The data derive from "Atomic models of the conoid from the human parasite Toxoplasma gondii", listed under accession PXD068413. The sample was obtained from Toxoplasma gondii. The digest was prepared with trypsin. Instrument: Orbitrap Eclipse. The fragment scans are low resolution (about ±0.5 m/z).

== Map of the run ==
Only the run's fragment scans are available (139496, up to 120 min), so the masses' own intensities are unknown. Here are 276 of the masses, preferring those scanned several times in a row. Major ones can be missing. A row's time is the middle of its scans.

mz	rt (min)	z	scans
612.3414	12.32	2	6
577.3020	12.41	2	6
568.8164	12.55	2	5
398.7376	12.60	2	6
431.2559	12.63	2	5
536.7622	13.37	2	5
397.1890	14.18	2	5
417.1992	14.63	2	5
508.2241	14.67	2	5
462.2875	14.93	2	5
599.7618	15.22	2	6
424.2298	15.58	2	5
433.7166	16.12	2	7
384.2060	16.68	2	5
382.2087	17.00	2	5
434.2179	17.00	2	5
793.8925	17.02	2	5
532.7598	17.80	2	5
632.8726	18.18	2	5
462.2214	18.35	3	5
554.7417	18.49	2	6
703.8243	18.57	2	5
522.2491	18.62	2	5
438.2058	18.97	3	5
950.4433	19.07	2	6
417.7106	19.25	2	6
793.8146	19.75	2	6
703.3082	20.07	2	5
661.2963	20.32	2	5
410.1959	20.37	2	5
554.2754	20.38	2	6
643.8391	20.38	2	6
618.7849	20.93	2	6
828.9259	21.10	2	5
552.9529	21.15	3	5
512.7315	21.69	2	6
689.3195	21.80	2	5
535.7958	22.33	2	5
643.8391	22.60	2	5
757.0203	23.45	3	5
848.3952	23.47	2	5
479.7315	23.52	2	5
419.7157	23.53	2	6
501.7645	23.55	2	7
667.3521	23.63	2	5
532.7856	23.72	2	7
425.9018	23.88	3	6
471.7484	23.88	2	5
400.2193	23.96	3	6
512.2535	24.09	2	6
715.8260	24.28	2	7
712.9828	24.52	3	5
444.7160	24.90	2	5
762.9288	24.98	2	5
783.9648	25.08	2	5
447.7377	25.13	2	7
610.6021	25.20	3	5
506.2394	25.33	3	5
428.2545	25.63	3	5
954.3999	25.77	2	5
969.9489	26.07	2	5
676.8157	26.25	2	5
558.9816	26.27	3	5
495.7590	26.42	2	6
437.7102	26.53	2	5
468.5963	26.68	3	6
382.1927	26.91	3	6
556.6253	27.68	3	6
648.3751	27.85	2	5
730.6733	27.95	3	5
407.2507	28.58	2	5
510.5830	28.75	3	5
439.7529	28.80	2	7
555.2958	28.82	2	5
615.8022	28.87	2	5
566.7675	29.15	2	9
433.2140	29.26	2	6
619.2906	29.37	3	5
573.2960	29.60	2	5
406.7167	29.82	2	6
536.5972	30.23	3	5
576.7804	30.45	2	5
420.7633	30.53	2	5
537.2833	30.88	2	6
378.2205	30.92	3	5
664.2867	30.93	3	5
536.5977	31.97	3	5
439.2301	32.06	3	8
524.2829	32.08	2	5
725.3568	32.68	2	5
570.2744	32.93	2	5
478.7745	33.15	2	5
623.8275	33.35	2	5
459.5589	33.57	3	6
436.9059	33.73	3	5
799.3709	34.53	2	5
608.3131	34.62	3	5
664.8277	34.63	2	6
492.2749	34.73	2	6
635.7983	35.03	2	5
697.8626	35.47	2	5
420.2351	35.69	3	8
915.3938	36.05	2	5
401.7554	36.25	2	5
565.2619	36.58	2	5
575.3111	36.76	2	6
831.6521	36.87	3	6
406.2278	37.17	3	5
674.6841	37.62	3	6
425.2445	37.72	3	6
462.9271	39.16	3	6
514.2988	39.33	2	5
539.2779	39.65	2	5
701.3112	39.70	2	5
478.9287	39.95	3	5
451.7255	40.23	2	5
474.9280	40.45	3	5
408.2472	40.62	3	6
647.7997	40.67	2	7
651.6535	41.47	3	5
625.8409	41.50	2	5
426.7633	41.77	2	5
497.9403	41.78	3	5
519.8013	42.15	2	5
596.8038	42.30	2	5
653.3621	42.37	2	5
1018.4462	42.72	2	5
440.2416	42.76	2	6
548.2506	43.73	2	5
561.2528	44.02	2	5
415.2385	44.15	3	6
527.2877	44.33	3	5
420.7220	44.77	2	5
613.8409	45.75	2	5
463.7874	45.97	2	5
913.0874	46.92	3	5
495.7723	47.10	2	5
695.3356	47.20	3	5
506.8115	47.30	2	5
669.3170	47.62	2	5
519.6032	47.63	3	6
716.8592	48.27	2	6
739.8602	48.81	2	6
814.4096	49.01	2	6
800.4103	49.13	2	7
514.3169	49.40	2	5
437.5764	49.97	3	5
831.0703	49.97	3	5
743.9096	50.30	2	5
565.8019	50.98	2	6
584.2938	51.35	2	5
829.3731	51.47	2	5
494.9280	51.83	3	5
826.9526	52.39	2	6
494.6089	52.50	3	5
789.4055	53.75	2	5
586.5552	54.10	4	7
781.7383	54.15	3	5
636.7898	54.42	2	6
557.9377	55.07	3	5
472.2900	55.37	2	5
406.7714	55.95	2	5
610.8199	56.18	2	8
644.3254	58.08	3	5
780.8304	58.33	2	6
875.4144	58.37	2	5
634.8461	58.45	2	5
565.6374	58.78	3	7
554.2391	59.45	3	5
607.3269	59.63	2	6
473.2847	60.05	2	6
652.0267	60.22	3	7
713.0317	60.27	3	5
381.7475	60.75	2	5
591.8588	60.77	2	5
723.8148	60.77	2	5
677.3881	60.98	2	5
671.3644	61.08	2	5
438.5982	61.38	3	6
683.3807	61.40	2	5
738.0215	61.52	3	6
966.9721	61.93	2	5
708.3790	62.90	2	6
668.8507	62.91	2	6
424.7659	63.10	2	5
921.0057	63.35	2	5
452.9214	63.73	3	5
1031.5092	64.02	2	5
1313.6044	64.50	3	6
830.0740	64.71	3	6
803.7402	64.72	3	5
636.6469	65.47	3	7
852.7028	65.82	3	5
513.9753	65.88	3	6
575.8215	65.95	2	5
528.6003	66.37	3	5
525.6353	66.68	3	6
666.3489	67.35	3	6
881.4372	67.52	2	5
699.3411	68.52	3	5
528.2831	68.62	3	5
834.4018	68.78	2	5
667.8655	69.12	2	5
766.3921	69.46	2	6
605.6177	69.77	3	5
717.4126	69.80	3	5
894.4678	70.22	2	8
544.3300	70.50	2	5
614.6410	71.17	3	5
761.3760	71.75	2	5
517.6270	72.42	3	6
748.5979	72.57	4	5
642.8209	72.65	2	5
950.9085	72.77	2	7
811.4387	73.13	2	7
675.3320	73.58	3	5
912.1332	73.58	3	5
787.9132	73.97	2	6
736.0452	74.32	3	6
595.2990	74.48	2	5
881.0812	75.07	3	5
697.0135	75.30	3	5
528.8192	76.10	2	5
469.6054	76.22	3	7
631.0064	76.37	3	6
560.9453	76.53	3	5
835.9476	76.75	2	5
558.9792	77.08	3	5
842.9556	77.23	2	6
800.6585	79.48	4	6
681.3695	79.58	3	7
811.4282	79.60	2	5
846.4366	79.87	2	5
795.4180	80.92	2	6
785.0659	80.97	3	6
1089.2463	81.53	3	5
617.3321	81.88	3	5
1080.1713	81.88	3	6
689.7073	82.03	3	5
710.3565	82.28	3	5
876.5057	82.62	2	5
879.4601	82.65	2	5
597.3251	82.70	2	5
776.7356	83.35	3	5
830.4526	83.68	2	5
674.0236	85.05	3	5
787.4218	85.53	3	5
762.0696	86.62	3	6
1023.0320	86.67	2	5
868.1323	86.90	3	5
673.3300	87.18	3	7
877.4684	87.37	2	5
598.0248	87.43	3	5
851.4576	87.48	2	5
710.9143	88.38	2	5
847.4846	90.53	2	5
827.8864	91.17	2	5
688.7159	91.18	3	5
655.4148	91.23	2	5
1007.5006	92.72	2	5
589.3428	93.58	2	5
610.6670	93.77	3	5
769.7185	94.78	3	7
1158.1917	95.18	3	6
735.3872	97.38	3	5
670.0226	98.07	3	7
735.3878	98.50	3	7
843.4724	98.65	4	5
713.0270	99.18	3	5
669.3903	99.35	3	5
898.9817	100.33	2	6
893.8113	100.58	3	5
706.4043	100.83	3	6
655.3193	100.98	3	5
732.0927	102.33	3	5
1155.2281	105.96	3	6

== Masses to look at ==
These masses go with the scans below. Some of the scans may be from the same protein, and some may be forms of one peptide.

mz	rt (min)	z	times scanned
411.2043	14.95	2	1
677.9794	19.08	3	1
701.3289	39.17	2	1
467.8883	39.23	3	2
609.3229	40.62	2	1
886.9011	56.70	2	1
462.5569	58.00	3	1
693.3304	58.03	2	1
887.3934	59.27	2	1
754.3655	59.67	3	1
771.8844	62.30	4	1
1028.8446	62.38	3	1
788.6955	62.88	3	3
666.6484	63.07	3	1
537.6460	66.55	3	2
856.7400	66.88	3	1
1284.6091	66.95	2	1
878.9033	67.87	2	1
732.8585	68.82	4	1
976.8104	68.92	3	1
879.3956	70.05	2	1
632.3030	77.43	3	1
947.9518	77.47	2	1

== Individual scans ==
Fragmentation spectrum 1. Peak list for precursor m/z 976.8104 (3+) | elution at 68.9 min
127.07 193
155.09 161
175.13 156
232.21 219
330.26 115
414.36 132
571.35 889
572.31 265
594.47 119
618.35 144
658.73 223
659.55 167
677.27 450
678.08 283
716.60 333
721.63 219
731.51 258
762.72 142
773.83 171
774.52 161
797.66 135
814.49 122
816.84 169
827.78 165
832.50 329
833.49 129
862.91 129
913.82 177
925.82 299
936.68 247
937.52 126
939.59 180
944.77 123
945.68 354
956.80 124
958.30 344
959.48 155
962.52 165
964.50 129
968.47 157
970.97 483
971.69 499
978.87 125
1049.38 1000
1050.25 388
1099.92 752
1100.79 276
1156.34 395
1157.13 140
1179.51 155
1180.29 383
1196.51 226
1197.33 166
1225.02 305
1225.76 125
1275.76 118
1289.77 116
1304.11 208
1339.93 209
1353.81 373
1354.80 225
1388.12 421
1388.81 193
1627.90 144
Best candidate: GPPAGTHLTPQPLDDDEFTPRDPLEGR 0.99
Fragment matches: {"175.13": "y1+", "232.21": "y2+", "571.35": "y5+", "939.59": "y8+", "594.47": "y10++", "716.60": "y12++", "773.83": "y13++", "936.68": "y16++", "1049.38": "y18++", "1099.92": "y19++", "1156.34": "y20++", "1225.02": "y21++", "816.84": "y21+++", "1304.11": "y23++", "1388.12": "y25++", "925.82": "y25+++", "155.09": "b2+", "618.35": "b7+", "731.51": "b8+", "832.50": "b9+", "1179.51": "b22++", "814.49": "b9-H2O+", "127.07": "a2+", "970.97": "precursor-H2O+++", "572.31": "y5+ isotope", "833.49": "b9+ isotope"}

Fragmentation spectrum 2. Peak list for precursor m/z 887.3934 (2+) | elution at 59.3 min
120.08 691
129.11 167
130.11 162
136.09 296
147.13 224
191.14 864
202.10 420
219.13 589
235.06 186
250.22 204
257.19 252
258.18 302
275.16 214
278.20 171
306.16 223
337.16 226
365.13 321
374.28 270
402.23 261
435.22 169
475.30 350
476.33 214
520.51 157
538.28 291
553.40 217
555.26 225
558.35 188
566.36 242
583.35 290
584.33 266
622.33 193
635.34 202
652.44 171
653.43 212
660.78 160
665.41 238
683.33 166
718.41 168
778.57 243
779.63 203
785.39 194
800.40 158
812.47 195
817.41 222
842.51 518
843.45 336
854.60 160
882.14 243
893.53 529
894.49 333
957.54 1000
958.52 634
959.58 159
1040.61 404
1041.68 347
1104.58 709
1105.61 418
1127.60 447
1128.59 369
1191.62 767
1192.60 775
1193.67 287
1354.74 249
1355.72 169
Best candidate: AFSNYSFN(deam)GYM(ox)TVQK 0.98
Fragment matches: {"147.13": "y1+", "275.16": "y2+", "374.28": "y3+", "475.30": "y4+", "622.33": "y5+", "785.39": "y6+", "842.51": "y7+", "957.54": "y8+", "1104.58": "y9+", "1191.62": "y10+", "1354.74": "y11+", "778.57": "y13++", "219.13": "b2+", "306.16": "b3+", "583.35": "b5+", "817.41": "b7+", "257.19": "y2-H2O+", "258.18": "y2-NH3+", "402.23": "b4-H2O+", "566.36": "b5-NH3+", "652.44": "b6-H2O+", "653.43": "b6-NH3+", "800.40": "b7-NH3+", "191.14": "a2+", "278.20": "a3+", "555.26": "a5+", "120.08": "immonium F", "136.09": "immonium Y", "843.45": "y7+ isotope", "958.52": "y8+ isotope", "1105.61": "y9+ isotope", "1355.72": "y11+ isotope"}

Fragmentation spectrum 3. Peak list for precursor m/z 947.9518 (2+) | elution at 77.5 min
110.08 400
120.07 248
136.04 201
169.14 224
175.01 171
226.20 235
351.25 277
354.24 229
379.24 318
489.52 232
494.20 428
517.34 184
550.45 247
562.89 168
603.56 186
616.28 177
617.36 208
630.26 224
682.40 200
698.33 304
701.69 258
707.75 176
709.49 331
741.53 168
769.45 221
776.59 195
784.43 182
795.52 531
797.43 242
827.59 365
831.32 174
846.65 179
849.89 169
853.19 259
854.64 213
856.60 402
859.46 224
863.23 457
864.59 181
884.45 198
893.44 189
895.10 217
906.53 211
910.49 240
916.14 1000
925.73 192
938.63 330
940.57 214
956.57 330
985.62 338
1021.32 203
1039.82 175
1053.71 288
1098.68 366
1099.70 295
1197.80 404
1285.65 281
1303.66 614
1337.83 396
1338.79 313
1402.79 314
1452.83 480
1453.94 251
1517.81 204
Best candidate: GLAHDGM(ox)VIEFC(cam)NFLR 0.99
Fragment matches: {"175.01": "y1+", "709.49": "y5+", "856.60": "y6+", "985.62": "y7+", "1098.68": "y8+", "1197.80": "y9+", "701.69": "y11++", "827.59": "y13++", "863.23": "y14++", "379.24": "b4+", "494.20": "b5+", "698.33": "b7+", "797.43": "b8+", "910.49": "b9+", "1039.82": "b10+", "351.25": "a4+", "769.45": "a8+", "938.63": "precursor-H2O++", "110.08": "immonium H", "120.07": "immonium F", "1099.70": "y8+ isotope"}

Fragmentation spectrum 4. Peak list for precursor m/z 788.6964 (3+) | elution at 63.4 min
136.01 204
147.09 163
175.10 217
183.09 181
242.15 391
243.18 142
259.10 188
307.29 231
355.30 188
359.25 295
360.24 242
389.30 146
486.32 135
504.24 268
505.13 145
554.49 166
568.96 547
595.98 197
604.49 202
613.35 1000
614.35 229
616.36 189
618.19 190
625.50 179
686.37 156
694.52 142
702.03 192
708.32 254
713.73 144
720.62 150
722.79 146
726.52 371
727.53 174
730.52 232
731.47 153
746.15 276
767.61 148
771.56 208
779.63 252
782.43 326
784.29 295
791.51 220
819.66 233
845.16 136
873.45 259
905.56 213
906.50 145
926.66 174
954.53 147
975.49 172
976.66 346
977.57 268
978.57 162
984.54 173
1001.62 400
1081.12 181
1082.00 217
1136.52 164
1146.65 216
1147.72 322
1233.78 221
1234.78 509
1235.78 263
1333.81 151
Best candidate: ALGSGLSC(cam)QQSC(cam)DSELYVHPR 0.90
Fragment matches: {"175.10": "y1+", "784.29": "y6+", "708.32": "y18+++", "242.15": "b3+", "746.15": "b8+", "625.50": "b12++", "726.52": "b14++", "616.36": "b12-H2O++", "136.01": "immonium Y"}

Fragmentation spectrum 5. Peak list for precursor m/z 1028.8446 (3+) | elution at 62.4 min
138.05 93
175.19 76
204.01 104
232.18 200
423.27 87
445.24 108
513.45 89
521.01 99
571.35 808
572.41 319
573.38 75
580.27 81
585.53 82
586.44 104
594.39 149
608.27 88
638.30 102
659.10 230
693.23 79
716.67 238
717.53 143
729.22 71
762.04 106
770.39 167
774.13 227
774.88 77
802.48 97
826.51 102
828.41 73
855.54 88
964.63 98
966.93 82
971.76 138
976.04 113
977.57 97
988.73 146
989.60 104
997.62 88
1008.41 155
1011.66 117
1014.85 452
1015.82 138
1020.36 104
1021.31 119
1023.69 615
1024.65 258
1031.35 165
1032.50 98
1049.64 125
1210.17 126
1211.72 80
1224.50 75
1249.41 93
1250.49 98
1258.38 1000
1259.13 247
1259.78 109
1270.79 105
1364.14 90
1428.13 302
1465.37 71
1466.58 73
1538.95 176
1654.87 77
Compared with scan 1, this peptide measures about 156.10 Da heavier. Shared peaks include scan 1's y1+, y2+, y5+, y10++, y12++ and y13++. Moved by the same mass: scan 1's b9+ to 988.73 (b10+ here).
Best candidate: RGPPAGTHLTPQPLDDDEFTPRDPLEGR 0.90
Fragment matches: {"175.19": "y1+", "232.18": "y2+", "571.35": "y5+", "521.01": "y9++", "594.39": "y10++", "659.10": "y11++", "716.67": "y12++", "774.13": "y13++", "1224.50": "y21++", "988.73": "b10+", "1538.95": "b15+", "770.39": "b15++", "1014.85": "b19-NH3++", "572.41": "y5+ isotope", "989.60": "b10+ isotope"}

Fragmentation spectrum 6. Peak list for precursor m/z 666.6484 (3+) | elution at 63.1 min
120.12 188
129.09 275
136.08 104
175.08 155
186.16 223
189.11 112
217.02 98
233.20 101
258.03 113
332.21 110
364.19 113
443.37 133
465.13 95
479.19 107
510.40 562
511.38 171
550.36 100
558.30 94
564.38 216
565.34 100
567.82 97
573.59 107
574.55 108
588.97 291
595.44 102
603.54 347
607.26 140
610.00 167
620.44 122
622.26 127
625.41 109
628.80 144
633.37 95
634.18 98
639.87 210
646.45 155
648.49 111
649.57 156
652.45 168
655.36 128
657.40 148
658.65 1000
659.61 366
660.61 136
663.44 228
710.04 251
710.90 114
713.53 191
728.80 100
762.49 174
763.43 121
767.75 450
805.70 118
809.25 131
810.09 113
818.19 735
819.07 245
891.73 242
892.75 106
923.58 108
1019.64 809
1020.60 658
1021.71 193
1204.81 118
Best candidate: DTM(ox)TDDVGKPC(cam)VVFLER 0.99
Fragment matches: {"175.08": "y1+", "564.38": "y4+", "663.44": "y5+", "332.21": "y5++", "762.49": "y6+", "1019.64": "y8+", "510.40": "y8++", "574.55": "y9++", "1204.81": "y10+", "652.45": "y11++", "710.04": "y12++", "767.75": "y13++", "818.19": "y14++", "891.73": "y15++", "217.02": "b2+", "364.19": "b3+", "465.13": "b4+", "646.45": "y5-NH3+", "610.00": "b11-H2O++", "189.11": "a2+", "120.12": "immonium F", "565.34": "y4+ isotope", "1020.60": "y8+ isotope"}

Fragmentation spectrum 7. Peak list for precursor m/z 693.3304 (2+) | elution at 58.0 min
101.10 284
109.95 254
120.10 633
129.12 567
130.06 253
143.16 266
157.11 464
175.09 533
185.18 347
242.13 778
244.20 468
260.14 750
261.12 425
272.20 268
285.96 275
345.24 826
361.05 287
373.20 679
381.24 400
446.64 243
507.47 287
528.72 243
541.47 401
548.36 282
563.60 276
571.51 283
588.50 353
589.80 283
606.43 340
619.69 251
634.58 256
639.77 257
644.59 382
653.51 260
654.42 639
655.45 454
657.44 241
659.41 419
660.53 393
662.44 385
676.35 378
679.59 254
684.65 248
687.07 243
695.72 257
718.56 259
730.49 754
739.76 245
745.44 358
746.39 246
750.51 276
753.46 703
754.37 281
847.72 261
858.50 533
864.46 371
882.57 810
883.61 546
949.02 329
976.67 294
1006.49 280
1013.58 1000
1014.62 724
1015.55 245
Best candidate: DSGIMEVLC(cam)HPK 0.99
Fragment matches: {"244.20": "y2+", "381.24": "y3+", "654.42": "y5+", "753.46": "y6+", "882.57": "y7+", "1013.58": "y8+", "507.47": "y8++", "260.14": "b3+", "373.20": "b4+", "129.12": "y1-H2O+", "185.18": "b2-H2O+", "242.13": "b3-H2O+", "175.09": "a2+", "345.24": "a4+", "684.65": "precursor-H2O++", "754.37": "y6+ isotope", "883.61": "y7+ isotope", "1014.62": "y8+ isotope"}

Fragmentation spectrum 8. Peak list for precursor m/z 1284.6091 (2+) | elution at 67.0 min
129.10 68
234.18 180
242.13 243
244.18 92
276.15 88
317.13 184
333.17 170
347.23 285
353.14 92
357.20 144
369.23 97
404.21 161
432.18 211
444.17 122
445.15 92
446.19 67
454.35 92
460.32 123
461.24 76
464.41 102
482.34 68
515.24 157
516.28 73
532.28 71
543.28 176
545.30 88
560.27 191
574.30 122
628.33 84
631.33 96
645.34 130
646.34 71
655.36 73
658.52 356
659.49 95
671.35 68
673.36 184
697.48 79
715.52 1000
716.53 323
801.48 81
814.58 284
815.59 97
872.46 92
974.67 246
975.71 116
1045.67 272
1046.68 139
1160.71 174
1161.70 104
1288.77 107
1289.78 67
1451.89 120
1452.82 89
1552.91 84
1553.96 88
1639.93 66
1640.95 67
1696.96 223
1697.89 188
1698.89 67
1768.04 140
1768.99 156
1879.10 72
Best candidate: LQDC(cam)GVQAGSTYQDAC(cam)VGPTILSK 0.99
Fragment matches: {"234.18": "y2+", "347.23": "y3+", "460.32": "y4+", "658.52": "y6+", "715.52": "y7+", "814.58": "y8+", "974.67": "y9+", "1045.67": "y10+", "1160.71": "y11+", "1288.77": "y12+", "1451.89": "y13+", "1552.91": "y14+", "1639.93": "y15+", "1696.96": "y16+", "1768.04": "y17+", "242.13": "b2+", "357.20": "b3+", "574.30": "b5+", "673.36": "b6+", "801.48": "b7+", "872.46": "b8+", "129.10": "y1-H2O+", "697.48": "y7-H2O+", "1879.10": "y18-NH3+", "655.36": "b6-H2O+", "645.34": "a6+", "659.49": "y6+ isotope", "716.53": "y7+ isotope", "815.59": "y8+ isotope", "975.71": "y9+ isotope", "1046.68": "y10+ isotope", "1161.70": "y11+ isotope", "1289.78": "y12+ isotope", "1452.82": "y13+ isotope", "1553.96": "y14+ isotope", "1640.95": "y15+ isotope", "1697.89": "y16+ isotope", "1768.99": "y17+ isotope"}

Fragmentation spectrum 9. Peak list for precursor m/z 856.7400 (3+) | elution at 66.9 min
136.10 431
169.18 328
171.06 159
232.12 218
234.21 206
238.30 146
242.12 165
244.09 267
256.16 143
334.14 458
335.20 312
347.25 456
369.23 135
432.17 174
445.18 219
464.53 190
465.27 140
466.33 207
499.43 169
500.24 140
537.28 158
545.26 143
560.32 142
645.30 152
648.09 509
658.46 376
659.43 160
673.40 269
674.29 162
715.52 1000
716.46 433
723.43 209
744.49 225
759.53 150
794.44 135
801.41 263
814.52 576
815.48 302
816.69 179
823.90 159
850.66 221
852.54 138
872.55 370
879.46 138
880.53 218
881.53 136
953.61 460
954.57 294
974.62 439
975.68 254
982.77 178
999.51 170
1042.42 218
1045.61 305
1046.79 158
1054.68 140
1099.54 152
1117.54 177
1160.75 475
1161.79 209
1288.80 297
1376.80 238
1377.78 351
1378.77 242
Same neutral mass as scan 8, at another charge and at about the same time. Shared peaks include scan 8's y3+, y6+, y7+, y8+, y9+, y10+, y11+ and y12+.
Best candidate: LQDC(cam)GVQAGSTYQDAC(cam)VGPTILSK 0.99
Fragment matches: {"234.21": "y2+", "347.25": "y3+", "658.46": "y6+", "715.52": "y7+", "814.52": "y8+", "974.62": "y9+", "1045.61": "y10+", "1160.75": "y11+", "1288.80": "y12+", "242.12": "b2+", "673.40": "b6+", "801.41": "b7+", "872.55": "b8+", "1117.54": "b11+", "999.51": "b10-NH3+", "1099.54": "b11-H2O+", "645.30": "y12++ or a6+", "136.10": "immonium Y", "659.43": "y6+ isotope", "716.46": "y7+ isotope", "815.48": "y8+ isotope", "975.68": "y9+ isotope", "1046.79": "y10+ isotope", "1161.79": "y11+ isotope"}

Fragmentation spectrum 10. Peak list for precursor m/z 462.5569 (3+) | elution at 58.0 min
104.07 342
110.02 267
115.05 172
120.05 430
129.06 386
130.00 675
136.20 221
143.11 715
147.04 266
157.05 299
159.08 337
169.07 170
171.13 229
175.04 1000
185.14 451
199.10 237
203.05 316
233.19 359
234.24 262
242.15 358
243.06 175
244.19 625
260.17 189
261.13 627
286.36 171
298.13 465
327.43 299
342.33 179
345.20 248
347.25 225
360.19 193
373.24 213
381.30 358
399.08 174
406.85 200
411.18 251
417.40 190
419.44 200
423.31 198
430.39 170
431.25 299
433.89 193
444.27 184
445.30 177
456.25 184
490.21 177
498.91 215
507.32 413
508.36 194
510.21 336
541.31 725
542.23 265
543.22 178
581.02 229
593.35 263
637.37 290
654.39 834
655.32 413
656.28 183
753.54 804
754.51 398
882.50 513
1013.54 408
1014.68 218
Same neutral mass as scan 7, in a different charge state and at about the same time. Recurring here: scan 7's b4+, y2+, y3+, y5+, y6+, y7+, y8+ and y8++.
Best candidate: DSGIMEVLC(cam)HPK 0.99
Fragment matches: {"147.04": "y1+", "244.19": "y2+", "381.30": "y3+", "541.31": "y4+", "654.39": "y5+", "753.54": "y6+", "882.50": "y7+", "1013.54": "y8+", "507.32": "y8++", "203.05": "b2+", "260.17": "b3+", "373.24": "b4+", "423.31": "b8++", "129.06": "y1-H2O+", "637.37": "y5-NH3+", "185.14": "b2-H2O+", "242.15": "b3-H2O+", "175.04": "a2+", "345.20": "a4+", "104.07": "immonium M", "110.02": "immonium H", "542.23": "y4+ isotope", "655.32": "y5+ isotope", "754.51": "y6+ isotope", "1014.68": "y8+ isotope"}

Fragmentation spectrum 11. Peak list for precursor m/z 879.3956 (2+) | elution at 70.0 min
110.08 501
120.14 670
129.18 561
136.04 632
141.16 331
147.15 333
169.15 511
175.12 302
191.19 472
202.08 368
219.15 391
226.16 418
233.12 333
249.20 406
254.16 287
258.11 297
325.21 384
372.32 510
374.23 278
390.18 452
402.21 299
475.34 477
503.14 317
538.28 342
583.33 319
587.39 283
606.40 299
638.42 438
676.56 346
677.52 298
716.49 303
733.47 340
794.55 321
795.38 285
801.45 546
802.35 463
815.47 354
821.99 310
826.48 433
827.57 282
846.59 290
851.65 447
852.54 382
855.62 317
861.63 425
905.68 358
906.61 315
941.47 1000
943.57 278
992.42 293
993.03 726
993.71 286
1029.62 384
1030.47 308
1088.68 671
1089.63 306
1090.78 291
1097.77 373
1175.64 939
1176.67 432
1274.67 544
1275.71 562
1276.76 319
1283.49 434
Against scan 2, the neutral mass is about 16.00 Da lighter. Shared peaks include scan 2's b2+, b5+, y1+, y3+ and y4+. Moved by the same mass: scan 2's y5+ to 606.40, y7+ to 826.48, y8+ to 941.47, y9+ to 1088.68, y10+ to 1175.64.
Best candidate: AFSNYSFN(deam)GYMTVQK 0.98
Fragment matches: {"147.15": "y1+", "374.23": "y3+", "475.34": "y4+", "606.40": "y5+", "826.48": "y7+", "941.47": "y8+", "1088.68": "y9+", "1175.64": "y10+", "219.15": "b2+", "583.33": "b5+", "1283.49": "b11+", "129.18": "y1-H2O+", "258.11": "y2-NH3+", "402.21": "b4-H2O+", "191.19": "a2+", "120.14": "immonium F", "136.04": "immonium Y", "827.57": "y7+ isotope", "1089.63": "y9+ isotope", "1176.67": "y10+ isotope"}

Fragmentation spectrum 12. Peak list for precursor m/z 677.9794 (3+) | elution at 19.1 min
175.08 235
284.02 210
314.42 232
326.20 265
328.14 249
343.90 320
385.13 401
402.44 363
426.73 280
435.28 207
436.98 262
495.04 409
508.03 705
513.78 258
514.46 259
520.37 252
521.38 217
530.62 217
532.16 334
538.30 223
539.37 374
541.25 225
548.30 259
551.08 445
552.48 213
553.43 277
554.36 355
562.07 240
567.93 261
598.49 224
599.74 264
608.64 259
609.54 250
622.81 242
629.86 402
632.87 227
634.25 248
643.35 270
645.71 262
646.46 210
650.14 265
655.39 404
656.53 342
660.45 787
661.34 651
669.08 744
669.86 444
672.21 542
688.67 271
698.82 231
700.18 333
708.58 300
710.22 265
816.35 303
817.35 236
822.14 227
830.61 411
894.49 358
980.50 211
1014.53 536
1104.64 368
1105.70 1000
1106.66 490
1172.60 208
Best candidate: QTTAEESLASPSSDAGHSTR 0.85
Fragment matches: {"175.08": "y1+", "830.61": "y8+", "1014.53": "y10+", "508.03": "y10++", "1172.60": "y12+", "816.35": "y16++", "402.44": "b4+", "660.45": "b6+", "645.71": "b13++", "514.46": "b5-NH3+", "643.35": "y13++ or b6-NH3+", "672.21": "precursor-H2O+++"}

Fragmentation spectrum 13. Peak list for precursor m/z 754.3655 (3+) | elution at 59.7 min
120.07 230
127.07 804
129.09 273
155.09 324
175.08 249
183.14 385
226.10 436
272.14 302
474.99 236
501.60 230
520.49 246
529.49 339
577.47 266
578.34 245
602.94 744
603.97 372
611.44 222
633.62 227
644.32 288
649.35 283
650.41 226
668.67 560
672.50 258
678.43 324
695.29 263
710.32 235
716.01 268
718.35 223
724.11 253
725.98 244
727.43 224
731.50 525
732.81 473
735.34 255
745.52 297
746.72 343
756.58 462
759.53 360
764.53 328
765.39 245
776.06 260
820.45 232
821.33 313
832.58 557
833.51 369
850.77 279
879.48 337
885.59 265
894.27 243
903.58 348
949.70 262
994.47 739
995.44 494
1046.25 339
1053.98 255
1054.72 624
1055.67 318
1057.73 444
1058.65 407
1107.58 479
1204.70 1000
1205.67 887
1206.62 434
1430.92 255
Against scan 1, this peptide measures about 667.33 Da lighter. The peaks in common include that scan's b2+, b8+ and b9+. Moved by the same mass, divided by the ion's charge: that scan's y8+ to 272.14 (y2+ here), y16++ to 602.94 (y10++ here), y25++ to 1053.98 (y19++ here).
Best candidate: GPPAGTHLTPQPLDDDEFTPR 0.99
Fragment matches: {"272.14": "y2+", "520.49": "y4+", "649.35": "y5+", "764.53": "y6+", "879.48": "y7+", "994.47": "y8+", "1107.58": "y9+", "1204.70": "y10+", "602.94": "y10++", "1053.98": "y19++", "155.09": "b2+", "731.50": "b8+", "832.58": "b9+", "1057.73": "b11+", "529.49": "b11++", "120.07": "immonium F", "833.51": "b9+ isotope", "995.44": "y8+ isotope", "1205.67": "y10+ isotope"}

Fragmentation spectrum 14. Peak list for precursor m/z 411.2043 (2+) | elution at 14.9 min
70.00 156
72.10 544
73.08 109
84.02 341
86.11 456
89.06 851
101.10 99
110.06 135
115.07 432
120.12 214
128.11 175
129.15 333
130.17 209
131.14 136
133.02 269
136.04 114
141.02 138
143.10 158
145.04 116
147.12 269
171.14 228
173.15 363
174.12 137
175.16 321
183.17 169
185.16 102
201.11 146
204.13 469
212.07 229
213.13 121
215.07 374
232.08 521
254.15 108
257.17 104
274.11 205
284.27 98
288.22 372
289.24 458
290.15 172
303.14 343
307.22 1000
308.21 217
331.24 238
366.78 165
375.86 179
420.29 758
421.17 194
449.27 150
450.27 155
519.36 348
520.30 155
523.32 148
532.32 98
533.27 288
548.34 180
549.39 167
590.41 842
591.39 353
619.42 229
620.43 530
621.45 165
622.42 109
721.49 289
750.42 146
Best candidate: AC(cam)AVLC(cam)K 0.99
Fragment matches: {"147.12": "y1+", "307.22": "y2+", "420.29": "y3+", "519.36": "y4+", "590.41": "y5+", "750.42": "y6+", "375.86": "y6++", "232.08": "b2+", "303.14": "b3+", "129.15": "y1-H2O+", "289.24": "y2-H2O+", "204.13": "a2+", "72.10": "immonium V", "86.11": "immonium L/I", "421.17": "y3+ isotope", "520.30": "y4+ isotope", "591.39": "y5+ isotope"}

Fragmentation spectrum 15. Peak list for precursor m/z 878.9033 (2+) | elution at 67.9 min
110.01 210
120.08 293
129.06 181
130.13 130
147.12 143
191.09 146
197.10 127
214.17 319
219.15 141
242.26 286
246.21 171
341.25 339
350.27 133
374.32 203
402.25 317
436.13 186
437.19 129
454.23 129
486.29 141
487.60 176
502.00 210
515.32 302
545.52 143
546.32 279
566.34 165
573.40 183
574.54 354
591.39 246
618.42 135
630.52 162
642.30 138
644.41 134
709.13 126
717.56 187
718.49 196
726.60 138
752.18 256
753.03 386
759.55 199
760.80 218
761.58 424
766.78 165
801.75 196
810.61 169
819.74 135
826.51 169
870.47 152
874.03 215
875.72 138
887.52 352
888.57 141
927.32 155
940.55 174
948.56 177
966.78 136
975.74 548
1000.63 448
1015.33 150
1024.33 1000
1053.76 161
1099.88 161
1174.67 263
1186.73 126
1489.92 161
Relative to scan 11, the neutral mass is about 0.98 Da lighter. Recurring here: scan 11's b2+, y1+, y3+ and y7+.
Best candidate: AFSNYSFNGYMTVQK 0.98
Fragment matches: {"147.12": "y1+", "374.32": "y3+", "826.51": "y7+", "940.55": "y8+", "1174.67": "y10+", "726.60": "y12++", "219.15": "b2+", "129.06": "y1-H2O+", "402.25": "b4-H2O+", "566.34": "b5-NH3+", "191.09": "a2+", "642.30": "a6+", "120.08": "immonium F"}

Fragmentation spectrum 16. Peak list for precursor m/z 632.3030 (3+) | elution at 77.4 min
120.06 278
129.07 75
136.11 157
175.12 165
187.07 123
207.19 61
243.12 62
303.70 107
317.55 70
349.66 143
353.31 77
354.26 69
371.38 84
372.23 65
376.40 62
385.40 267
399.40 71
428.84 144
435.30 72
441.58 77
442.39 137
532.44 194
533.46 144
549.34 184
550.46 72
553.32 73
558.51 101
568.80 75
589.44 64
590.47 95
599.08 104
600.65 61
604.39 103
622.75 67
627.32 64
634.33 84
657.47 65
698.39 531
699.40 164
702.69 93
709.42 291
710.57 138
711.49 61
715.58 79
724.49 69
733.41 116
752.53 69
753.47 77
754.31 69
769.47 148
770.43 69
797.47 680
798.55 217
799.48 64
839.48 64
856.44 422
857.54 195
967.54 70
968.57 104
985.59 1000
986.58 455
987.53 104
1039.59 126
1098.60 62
The same neutral mass as scan 3, in a different charge state and at about the same time. Shared peaks include that scan's b7+, b8+, b10+, y1+, y5+, y6+, y7+ and y8+.
Best candidate: GLAHDGM(ox)VIEFC(cam)NFLR 0.99
Fragment matches: {"175.12": "y1+", "435.30": "y3+", "549.34": "y4+", "709.42": "y5+", "856.44": "y6+", "428.84": "y6++", "985.59": "y7+", "1098.60": "y8+", "698.39": "b7+", "349.66": "b7++", "797.47": "b8+", "399.40": "b8++", "1039.59": "b10+", "532.44": "y4-NH3+", "839.48": "y6-NH3+", "967.54": "y7-H2O+", "968.57": "y7-NH3+", "590.47": "y9-H2O++", "120.06": "immonium F", "550.46": "y4+ isotope", "699.40": "b7+ isotope", "710.57": "y5+ isotope", "798.55": "b8+ isotope", "857.54": "y6+ isotope", "986.58": "y7+ isotope"}

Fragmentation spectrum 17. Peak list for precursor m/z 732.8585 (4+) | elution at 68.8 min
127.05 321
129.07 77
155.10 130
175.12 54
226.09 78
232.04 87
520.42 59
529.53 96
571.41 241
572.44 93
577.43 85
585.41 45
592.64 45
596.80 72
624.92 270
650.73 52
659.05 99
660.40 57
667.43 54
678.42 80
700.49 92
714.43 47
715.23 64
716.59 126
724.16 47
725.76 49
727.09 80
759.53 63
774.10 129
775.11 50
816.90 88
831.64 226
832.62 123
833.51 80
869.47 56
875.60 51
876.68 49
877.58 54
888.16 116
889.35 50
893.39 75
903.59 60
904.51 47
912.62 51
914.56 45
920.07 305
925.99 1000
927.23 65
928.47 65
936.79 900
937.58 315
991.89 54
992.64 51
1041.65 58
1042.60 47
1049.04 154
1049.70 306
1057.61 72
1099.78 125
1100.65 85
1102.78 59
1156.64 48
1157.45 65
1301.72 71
The same neutral mass as scan 1, in a different charge state and at about the same time. Recurring here: scan 1's y2+, y5+, y12++, y13++, y16++, y18++, y19++ and y21+++.
Best candidate: GPPAGTHLTPQPLDDDEFTPRDPLEGR 0.99
Fragment matches: {"175.12": "y1+", "232.04": "y2+", "571.41": "y5+", "659.05": "y11++", "716.59": "y12++", "774.10": "y13++", "831.64": "y14++", "888.16": "y15++", "936.79": "y16++", "624.92": "y16+++", "1049.04": "y18++", "1099.78": "y19++", "816.90": "y21+++", "155.10": "b2+", "1057.61": "b11+", "529.53": "b11++", "127.05": "a2+", "572.44": "y5+ isotope"}

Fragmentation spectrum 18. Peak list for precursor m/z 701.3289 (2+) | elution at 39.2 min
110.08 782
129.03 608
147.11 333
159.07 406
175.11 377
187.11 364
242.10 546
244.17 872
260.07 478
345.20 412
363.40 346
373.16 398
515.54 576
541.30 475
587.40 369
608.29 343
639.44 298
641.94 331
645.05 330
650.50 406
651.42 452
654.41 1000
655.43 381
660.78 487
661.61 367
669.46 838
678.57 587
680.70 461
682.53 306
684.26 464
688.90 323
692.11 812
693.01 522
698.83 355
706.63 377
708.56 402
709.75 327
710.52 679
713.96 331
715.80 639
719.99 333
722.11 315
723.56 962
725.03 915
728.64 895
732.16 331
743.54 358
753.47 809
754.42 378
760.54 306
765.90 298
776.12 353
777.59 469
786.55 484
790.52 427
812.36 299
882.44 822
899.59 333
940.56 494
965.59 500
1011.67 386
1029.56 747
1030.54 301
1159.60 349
Relative to scan 10, the neutral mass is about 15.99 Da heavier. Shared peaks include scan 10's b3+, b4+, y1+, y2+, y4+, y5+, y6+ and y7+. Shifted by that mass, divided by the ion's charge: scan 10's y8+ to 1029.56, y8++ to 515.54.
Best candidate: DSGIM(ox)EVLC(cam)HPK 0.99
Fragment matches: {"147.11": "y1+", "244.17": "y2+", "541.30": "y4+", "654.41": "y5+", "753.47": "y6+", "882.44": "y7+", "1029.56": "y8+", "515.54": "y8++", "260.07": "b3+", "373.16": "b4+", "242.10": "b3-H2O+", "175.11": "a2+", "110.08": "immonium H", "655.43": "y5+ isotope", "754.42": "y6+ isotope", "1030.54": "y8+ isotope"}

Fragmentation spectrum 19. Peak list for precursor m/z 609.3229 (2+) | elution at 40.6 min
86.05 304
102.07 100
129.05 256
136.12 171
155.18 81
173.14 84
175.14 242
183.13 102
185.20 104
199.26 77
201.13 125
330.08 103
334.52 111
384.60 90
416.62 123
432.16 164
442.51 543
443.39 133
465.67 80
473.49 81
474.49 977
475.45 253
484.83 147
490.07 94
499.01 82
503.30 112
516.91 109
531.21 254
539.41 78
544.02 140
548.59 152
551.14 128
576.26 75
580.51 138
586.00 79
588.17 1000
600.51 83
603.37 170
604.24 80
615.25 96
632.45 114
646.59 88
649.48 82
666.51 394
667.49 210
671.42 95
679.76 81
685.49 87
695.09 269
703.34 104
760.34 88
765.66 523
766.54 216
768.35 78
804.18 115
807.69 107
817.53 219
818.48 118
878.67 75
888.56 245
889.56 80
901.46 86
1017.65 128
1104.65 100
Best candidate: LSEAGGASILDGK 0.99
Fragment matches: {"432.16": "y4+", "632.45": "y6+", "703.34": "y7+", "760.34": "y8+", "817.53": "y9+", "888.56": "y10+", "1017.65": "y11+", "1104.65": "y12+", "201.13": "b2+", "330.08": "b3+", "685.49": "y7-H2O+", "183.13": "b2-H2O+", "768.35": "b9-H2O+", "173.14": "a2+", "600.51": "precursor-H2O++", "818.48": "y9+ isotope", "889.56": "y10+ isotope"}

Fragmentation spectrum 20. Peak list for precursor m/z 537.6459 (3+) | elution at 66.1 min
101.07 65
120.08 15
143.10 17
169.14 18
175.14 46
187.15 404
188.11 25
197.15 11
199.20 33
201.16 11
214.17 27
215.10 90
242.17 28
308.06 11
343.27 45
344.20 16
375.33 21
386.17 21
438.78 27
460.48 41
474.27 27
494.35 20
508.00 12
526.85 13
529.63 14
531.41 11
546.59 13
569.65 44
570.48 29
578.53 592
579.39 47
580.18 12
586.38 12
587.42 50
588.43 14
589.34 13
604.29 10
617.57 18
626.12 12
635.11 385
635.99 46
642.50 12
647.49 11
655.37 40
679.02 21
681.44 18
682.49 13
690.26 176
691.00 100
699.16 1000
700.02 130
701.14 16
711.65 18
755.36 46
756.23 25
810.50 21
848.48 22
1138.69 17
Best candidate: TLQLPAREDLVSLR 0.99
Fragment matches: {"175.14": "y1+", "375.33": "y3+", "474.27": "y4+", "587.42": "y5+", "578.53": "y10++", "386.17": "y10+++", "635.11": "y11++", "699.16": "y12++", "755.36": "y13++", "215.10": "b2+", "343.27": "b3+", "187.15": "a2+", "690.26": "y12-H2O++ or y12-NH3++", "588.43": "y5+ isotope"}

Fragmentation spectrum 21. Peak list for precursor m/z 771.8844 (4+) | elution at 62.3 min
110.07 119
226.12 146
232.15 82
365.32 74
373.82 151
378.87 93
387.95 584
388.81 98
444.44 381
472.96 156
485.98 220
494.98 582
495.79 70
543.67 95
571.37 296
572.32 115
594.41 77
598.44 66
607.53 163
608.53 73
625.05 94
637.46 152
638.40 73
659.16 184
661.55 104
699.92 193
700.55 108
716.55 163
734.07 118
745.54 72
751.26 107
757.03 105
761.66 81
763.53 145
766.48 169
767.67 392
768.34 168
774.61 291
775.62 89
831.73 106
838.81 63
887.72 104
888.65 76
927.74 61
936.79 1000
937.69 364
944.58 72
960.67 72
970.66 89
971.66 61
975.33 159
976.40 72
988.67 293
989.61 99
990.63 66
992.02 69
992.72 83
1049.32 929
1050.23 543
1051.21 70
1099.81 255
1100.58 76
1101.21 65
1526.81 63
The same neutral mass as scan 5, in a different charge state and at about the same time. Recurring here: scan 5's b10+, y2+, y5+, y10++ and y11++.
Best candidate: RGPPAGTHLTPQPLDDDEFTPRDPLEGR 0.99
Fragment matches: {"232.15": "y2+", "571.37": "y5+", "594.41": "y10++", "659.16": "y11++", "831.73": "y14++", "936.79": "y16++", "625.05": "y16+++", "1049.32": "y18++", "699.92": "y18+++", "1099.81": "y19++", "637.46": "b7+", "774.61": "b8+", "387.95": "b8++", "887.72": "b9+", "444.44": "b9++", "988.67": "b10+", "494.98": "b10++", "543.67": "b11++", "607.53": "b12++", "927.74": "y16-H2O++", "970.66": "b10-H2O+", "960.67": "a10+", "767.67": "precursor-H2O++++", "110.07": "immonium H", "572.32": "y5+ isotope", "638.40": "b7+ isotope", "775.62": "b8+ isotope", "888.65": "b9+ isotope", "989.61": "b10+ isotope"}

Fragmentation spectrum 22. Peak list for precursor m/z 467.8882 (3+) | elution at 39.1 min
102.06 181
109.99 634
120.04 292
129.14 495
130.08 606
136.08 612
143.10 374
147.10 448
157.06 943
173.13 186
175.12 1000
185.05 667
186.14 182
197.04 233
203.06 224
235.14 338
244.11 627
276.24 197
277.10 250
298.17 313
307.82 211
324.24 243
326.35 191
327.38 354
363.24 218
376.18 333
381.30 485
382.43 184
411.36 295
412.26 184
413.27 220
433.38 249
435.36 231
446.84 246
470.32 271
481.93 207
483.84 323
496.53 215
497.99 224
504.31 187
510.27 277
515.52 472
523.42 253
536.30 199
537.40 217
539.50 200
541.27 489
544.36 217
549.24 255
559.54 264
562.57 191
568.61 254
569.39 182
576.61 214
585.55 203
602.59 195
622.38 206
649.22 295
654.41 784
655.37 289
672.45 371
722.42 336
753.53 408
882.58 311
Same neutral mass as scan 18, in a different charge state and at about the same time. The peaks in common include scan 18's y1+, y2+, y4+, y5+, y6+, y7+ and y8++.
Best candidate: DSGIM(ox)EVLC(cam)HPK 0.98
Fragment matches: {"147.10": "y1+", "244.11": "y2+", "381.30": "y3+", "541.27": "y4+", "654.41": "y5+", "753.53": "y6+", "882.58": "y7+", "515.52": "y8++", "203.06": "b2+", "649.22": "b6+", "129.14": "y1-H2O+", "363.24": "y3-H2O+", "185.05": "b2-H2O+", "175.12": "a2+", "109.99": "immonium H", "655.37": "y5+ isotope"}

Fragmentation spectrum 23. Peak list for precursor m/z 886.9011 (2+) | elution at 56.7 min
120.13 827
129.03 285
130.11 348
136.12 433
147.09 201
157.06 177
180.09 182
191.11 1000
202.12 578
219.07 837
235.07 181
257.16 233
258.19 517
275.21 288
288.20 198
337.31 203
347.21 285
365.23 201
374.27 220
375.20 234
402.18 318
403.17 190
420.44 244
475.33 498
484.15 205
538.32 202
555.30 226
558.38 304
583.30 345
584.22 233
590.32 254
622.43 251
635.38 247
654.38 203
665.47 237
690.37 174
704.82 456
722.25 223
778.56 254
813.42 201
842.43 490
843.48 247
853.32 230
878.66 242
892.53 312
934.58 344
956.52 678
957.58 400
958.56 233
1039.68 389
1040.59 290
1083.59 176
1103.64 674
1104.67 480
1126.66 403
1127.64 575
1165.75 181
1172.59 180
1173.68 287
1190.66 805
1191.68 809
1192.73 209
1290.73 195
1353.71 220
Compared with scan 2, this peptide measures about 0.98 Da lighter. The peaks in common include scan 2's b2+, b5+, y1+, y2+, y3+, y4+, y5+ and y7+.
Best candidate: AFSNYSFNGYM(ox)TVQK 0.99
Fragment matches: {"147.09": "y1+", "275.21": "y2+", "374.27": "y3+", "475.33": "y4+", "622.43": "y5+", "842.43": "y7+", "956.52": "y8+", "1103.64": "y9+", "1190.66": "y10+", "1353.71": "y11+", "219.07": "b2+", "583.30": "b5+", "130.11": "y1-NH3+", "257.16": "y2-H2O+", "258.19": "y2-NH3+", "1172.59": "y10-H2O+", "288.20": "b3-H2O+", "402.18": "b4-H2O+", "191.11": "a2+", "555.30": "a5+", "120.13": "immonium F", "136.12": "immonium Y", "843.48": "y7+ isotope", "957.58": "y8+ isotope", "1104.67": "y9+ isotope"}

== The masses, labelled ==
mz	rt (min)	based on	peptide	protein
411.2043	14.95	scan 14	AC(cam)AVLC(cam)K	Uncharacterized protein (S8GUR6)
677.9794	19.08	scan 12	QTTAEESLASPSSDAGHSTR	Uncharacterized protein (S8GUR6)
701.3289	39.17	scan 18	DSGIM(ox)EVLC(cam)HPK	Uncharacterized protein (S8GUR6)
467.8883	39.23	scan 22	DSGIM(ox)EVLC(cam)HPK	Uncharacterized protein (S8GUR6)
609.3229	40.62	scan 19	LSEAGGASILDGK	Rhodanese family domain-containing protein (S8EXR1)
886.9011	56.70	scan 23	AFSNYSFNGYM(ox)TVQK	Uncharacterized protein (S8GUR6)
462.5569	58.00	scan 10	DSGIMEVLC(cam)HPK	Uncharacterized protein (S8GUR6)
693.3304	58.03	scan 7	DSGIMEVLC(cam)HPK	Uncharacterized protein (S8GUR6)
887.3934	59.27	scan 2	AFSNYSFN(deam)GYM(ox)TVQK	Uncharacterized protein (S8GUR6)
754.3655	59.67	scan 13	GPPAGTHLTPQPLDDDEFTPR	Uncharacterized protein (S8GUR6)
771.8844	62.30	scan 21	RGPPAGTHLTPQPLDDDEFTPRDPLEGR	Uncharacterized protein (S8GUR6)
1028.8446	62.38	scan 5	RGPPAGTHLTPQPLDDDEFTPRDPLEGR	Uncharacterized protein (S8GUR6)
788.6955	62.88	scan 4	ALGSGLSC(cam)QQSC(cam)DSELYVHPR	Rhodanese family domain-containing protein (S8EXR1)
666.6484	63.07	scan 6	DTM(ox)TDDVGKPC(cam)VVFLER	Uncharacterized protein (S8GUR6)
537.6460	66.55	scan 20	TLQLPAREDLVSLR	Uncharacterized protein (S8GUR6)
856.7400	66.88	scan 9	LQDC(cam)GVQAGSTYQDAC(cam)VGPTILSK	Uncharacterized protein (S8GUR6)
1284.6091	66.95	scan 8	LQDC(cam)GVQAGSTYQDAC(cam)VGPTILSK	Uncharacterized protein (S8GUR6)
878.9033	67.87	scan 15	AFSNYSFNGYMTVQK	Uncharacterized protein (S8GUR6)
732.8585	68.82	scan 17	GPPAGTHLTPQPLDDDEFTPRDPLEGR	Uncharacterized protein (S8GUR6)
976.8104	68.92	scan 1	GPPAGTHLTPQPLDDDEFTPRDPLEGR	Uncharacterized protein (S8GUR6)
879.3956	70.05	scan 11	AFSNYSFN(deam)GYMTVQK	Uncharacterized protein (S8GUR6)
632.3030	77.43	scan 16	GLAHDGM(ox)VIEFC(cam)NFLR	Uncharacterized protein (S8GUR6)
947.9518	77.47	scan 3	GLAHDGM(ox)VIEFC(cam)NFLR	Uncharacterized protein (S8GUR6)

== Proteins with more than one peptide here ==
- Scans 1, 2, 3, 5, 6, 7, 8, 9, 10, 11, 12, 13, 14, 15, 16, 17, 18, 20, 21, 22 and 23: 11 peptides of Uncharacterized protein (TGME49_209200, S8GUR6). These scans cover residues 22-41, 141-154, 159-186, 219-233, 259-274, 316-339, 410-426 and 468-486 of its 753 residues.
- Scans 4 and 19: 2 peptides of Rhodanese family domain-containing protein (TGME49_314422, S8EXR1). These scans cover residues 204-224 and 510-522 of its 621 residues.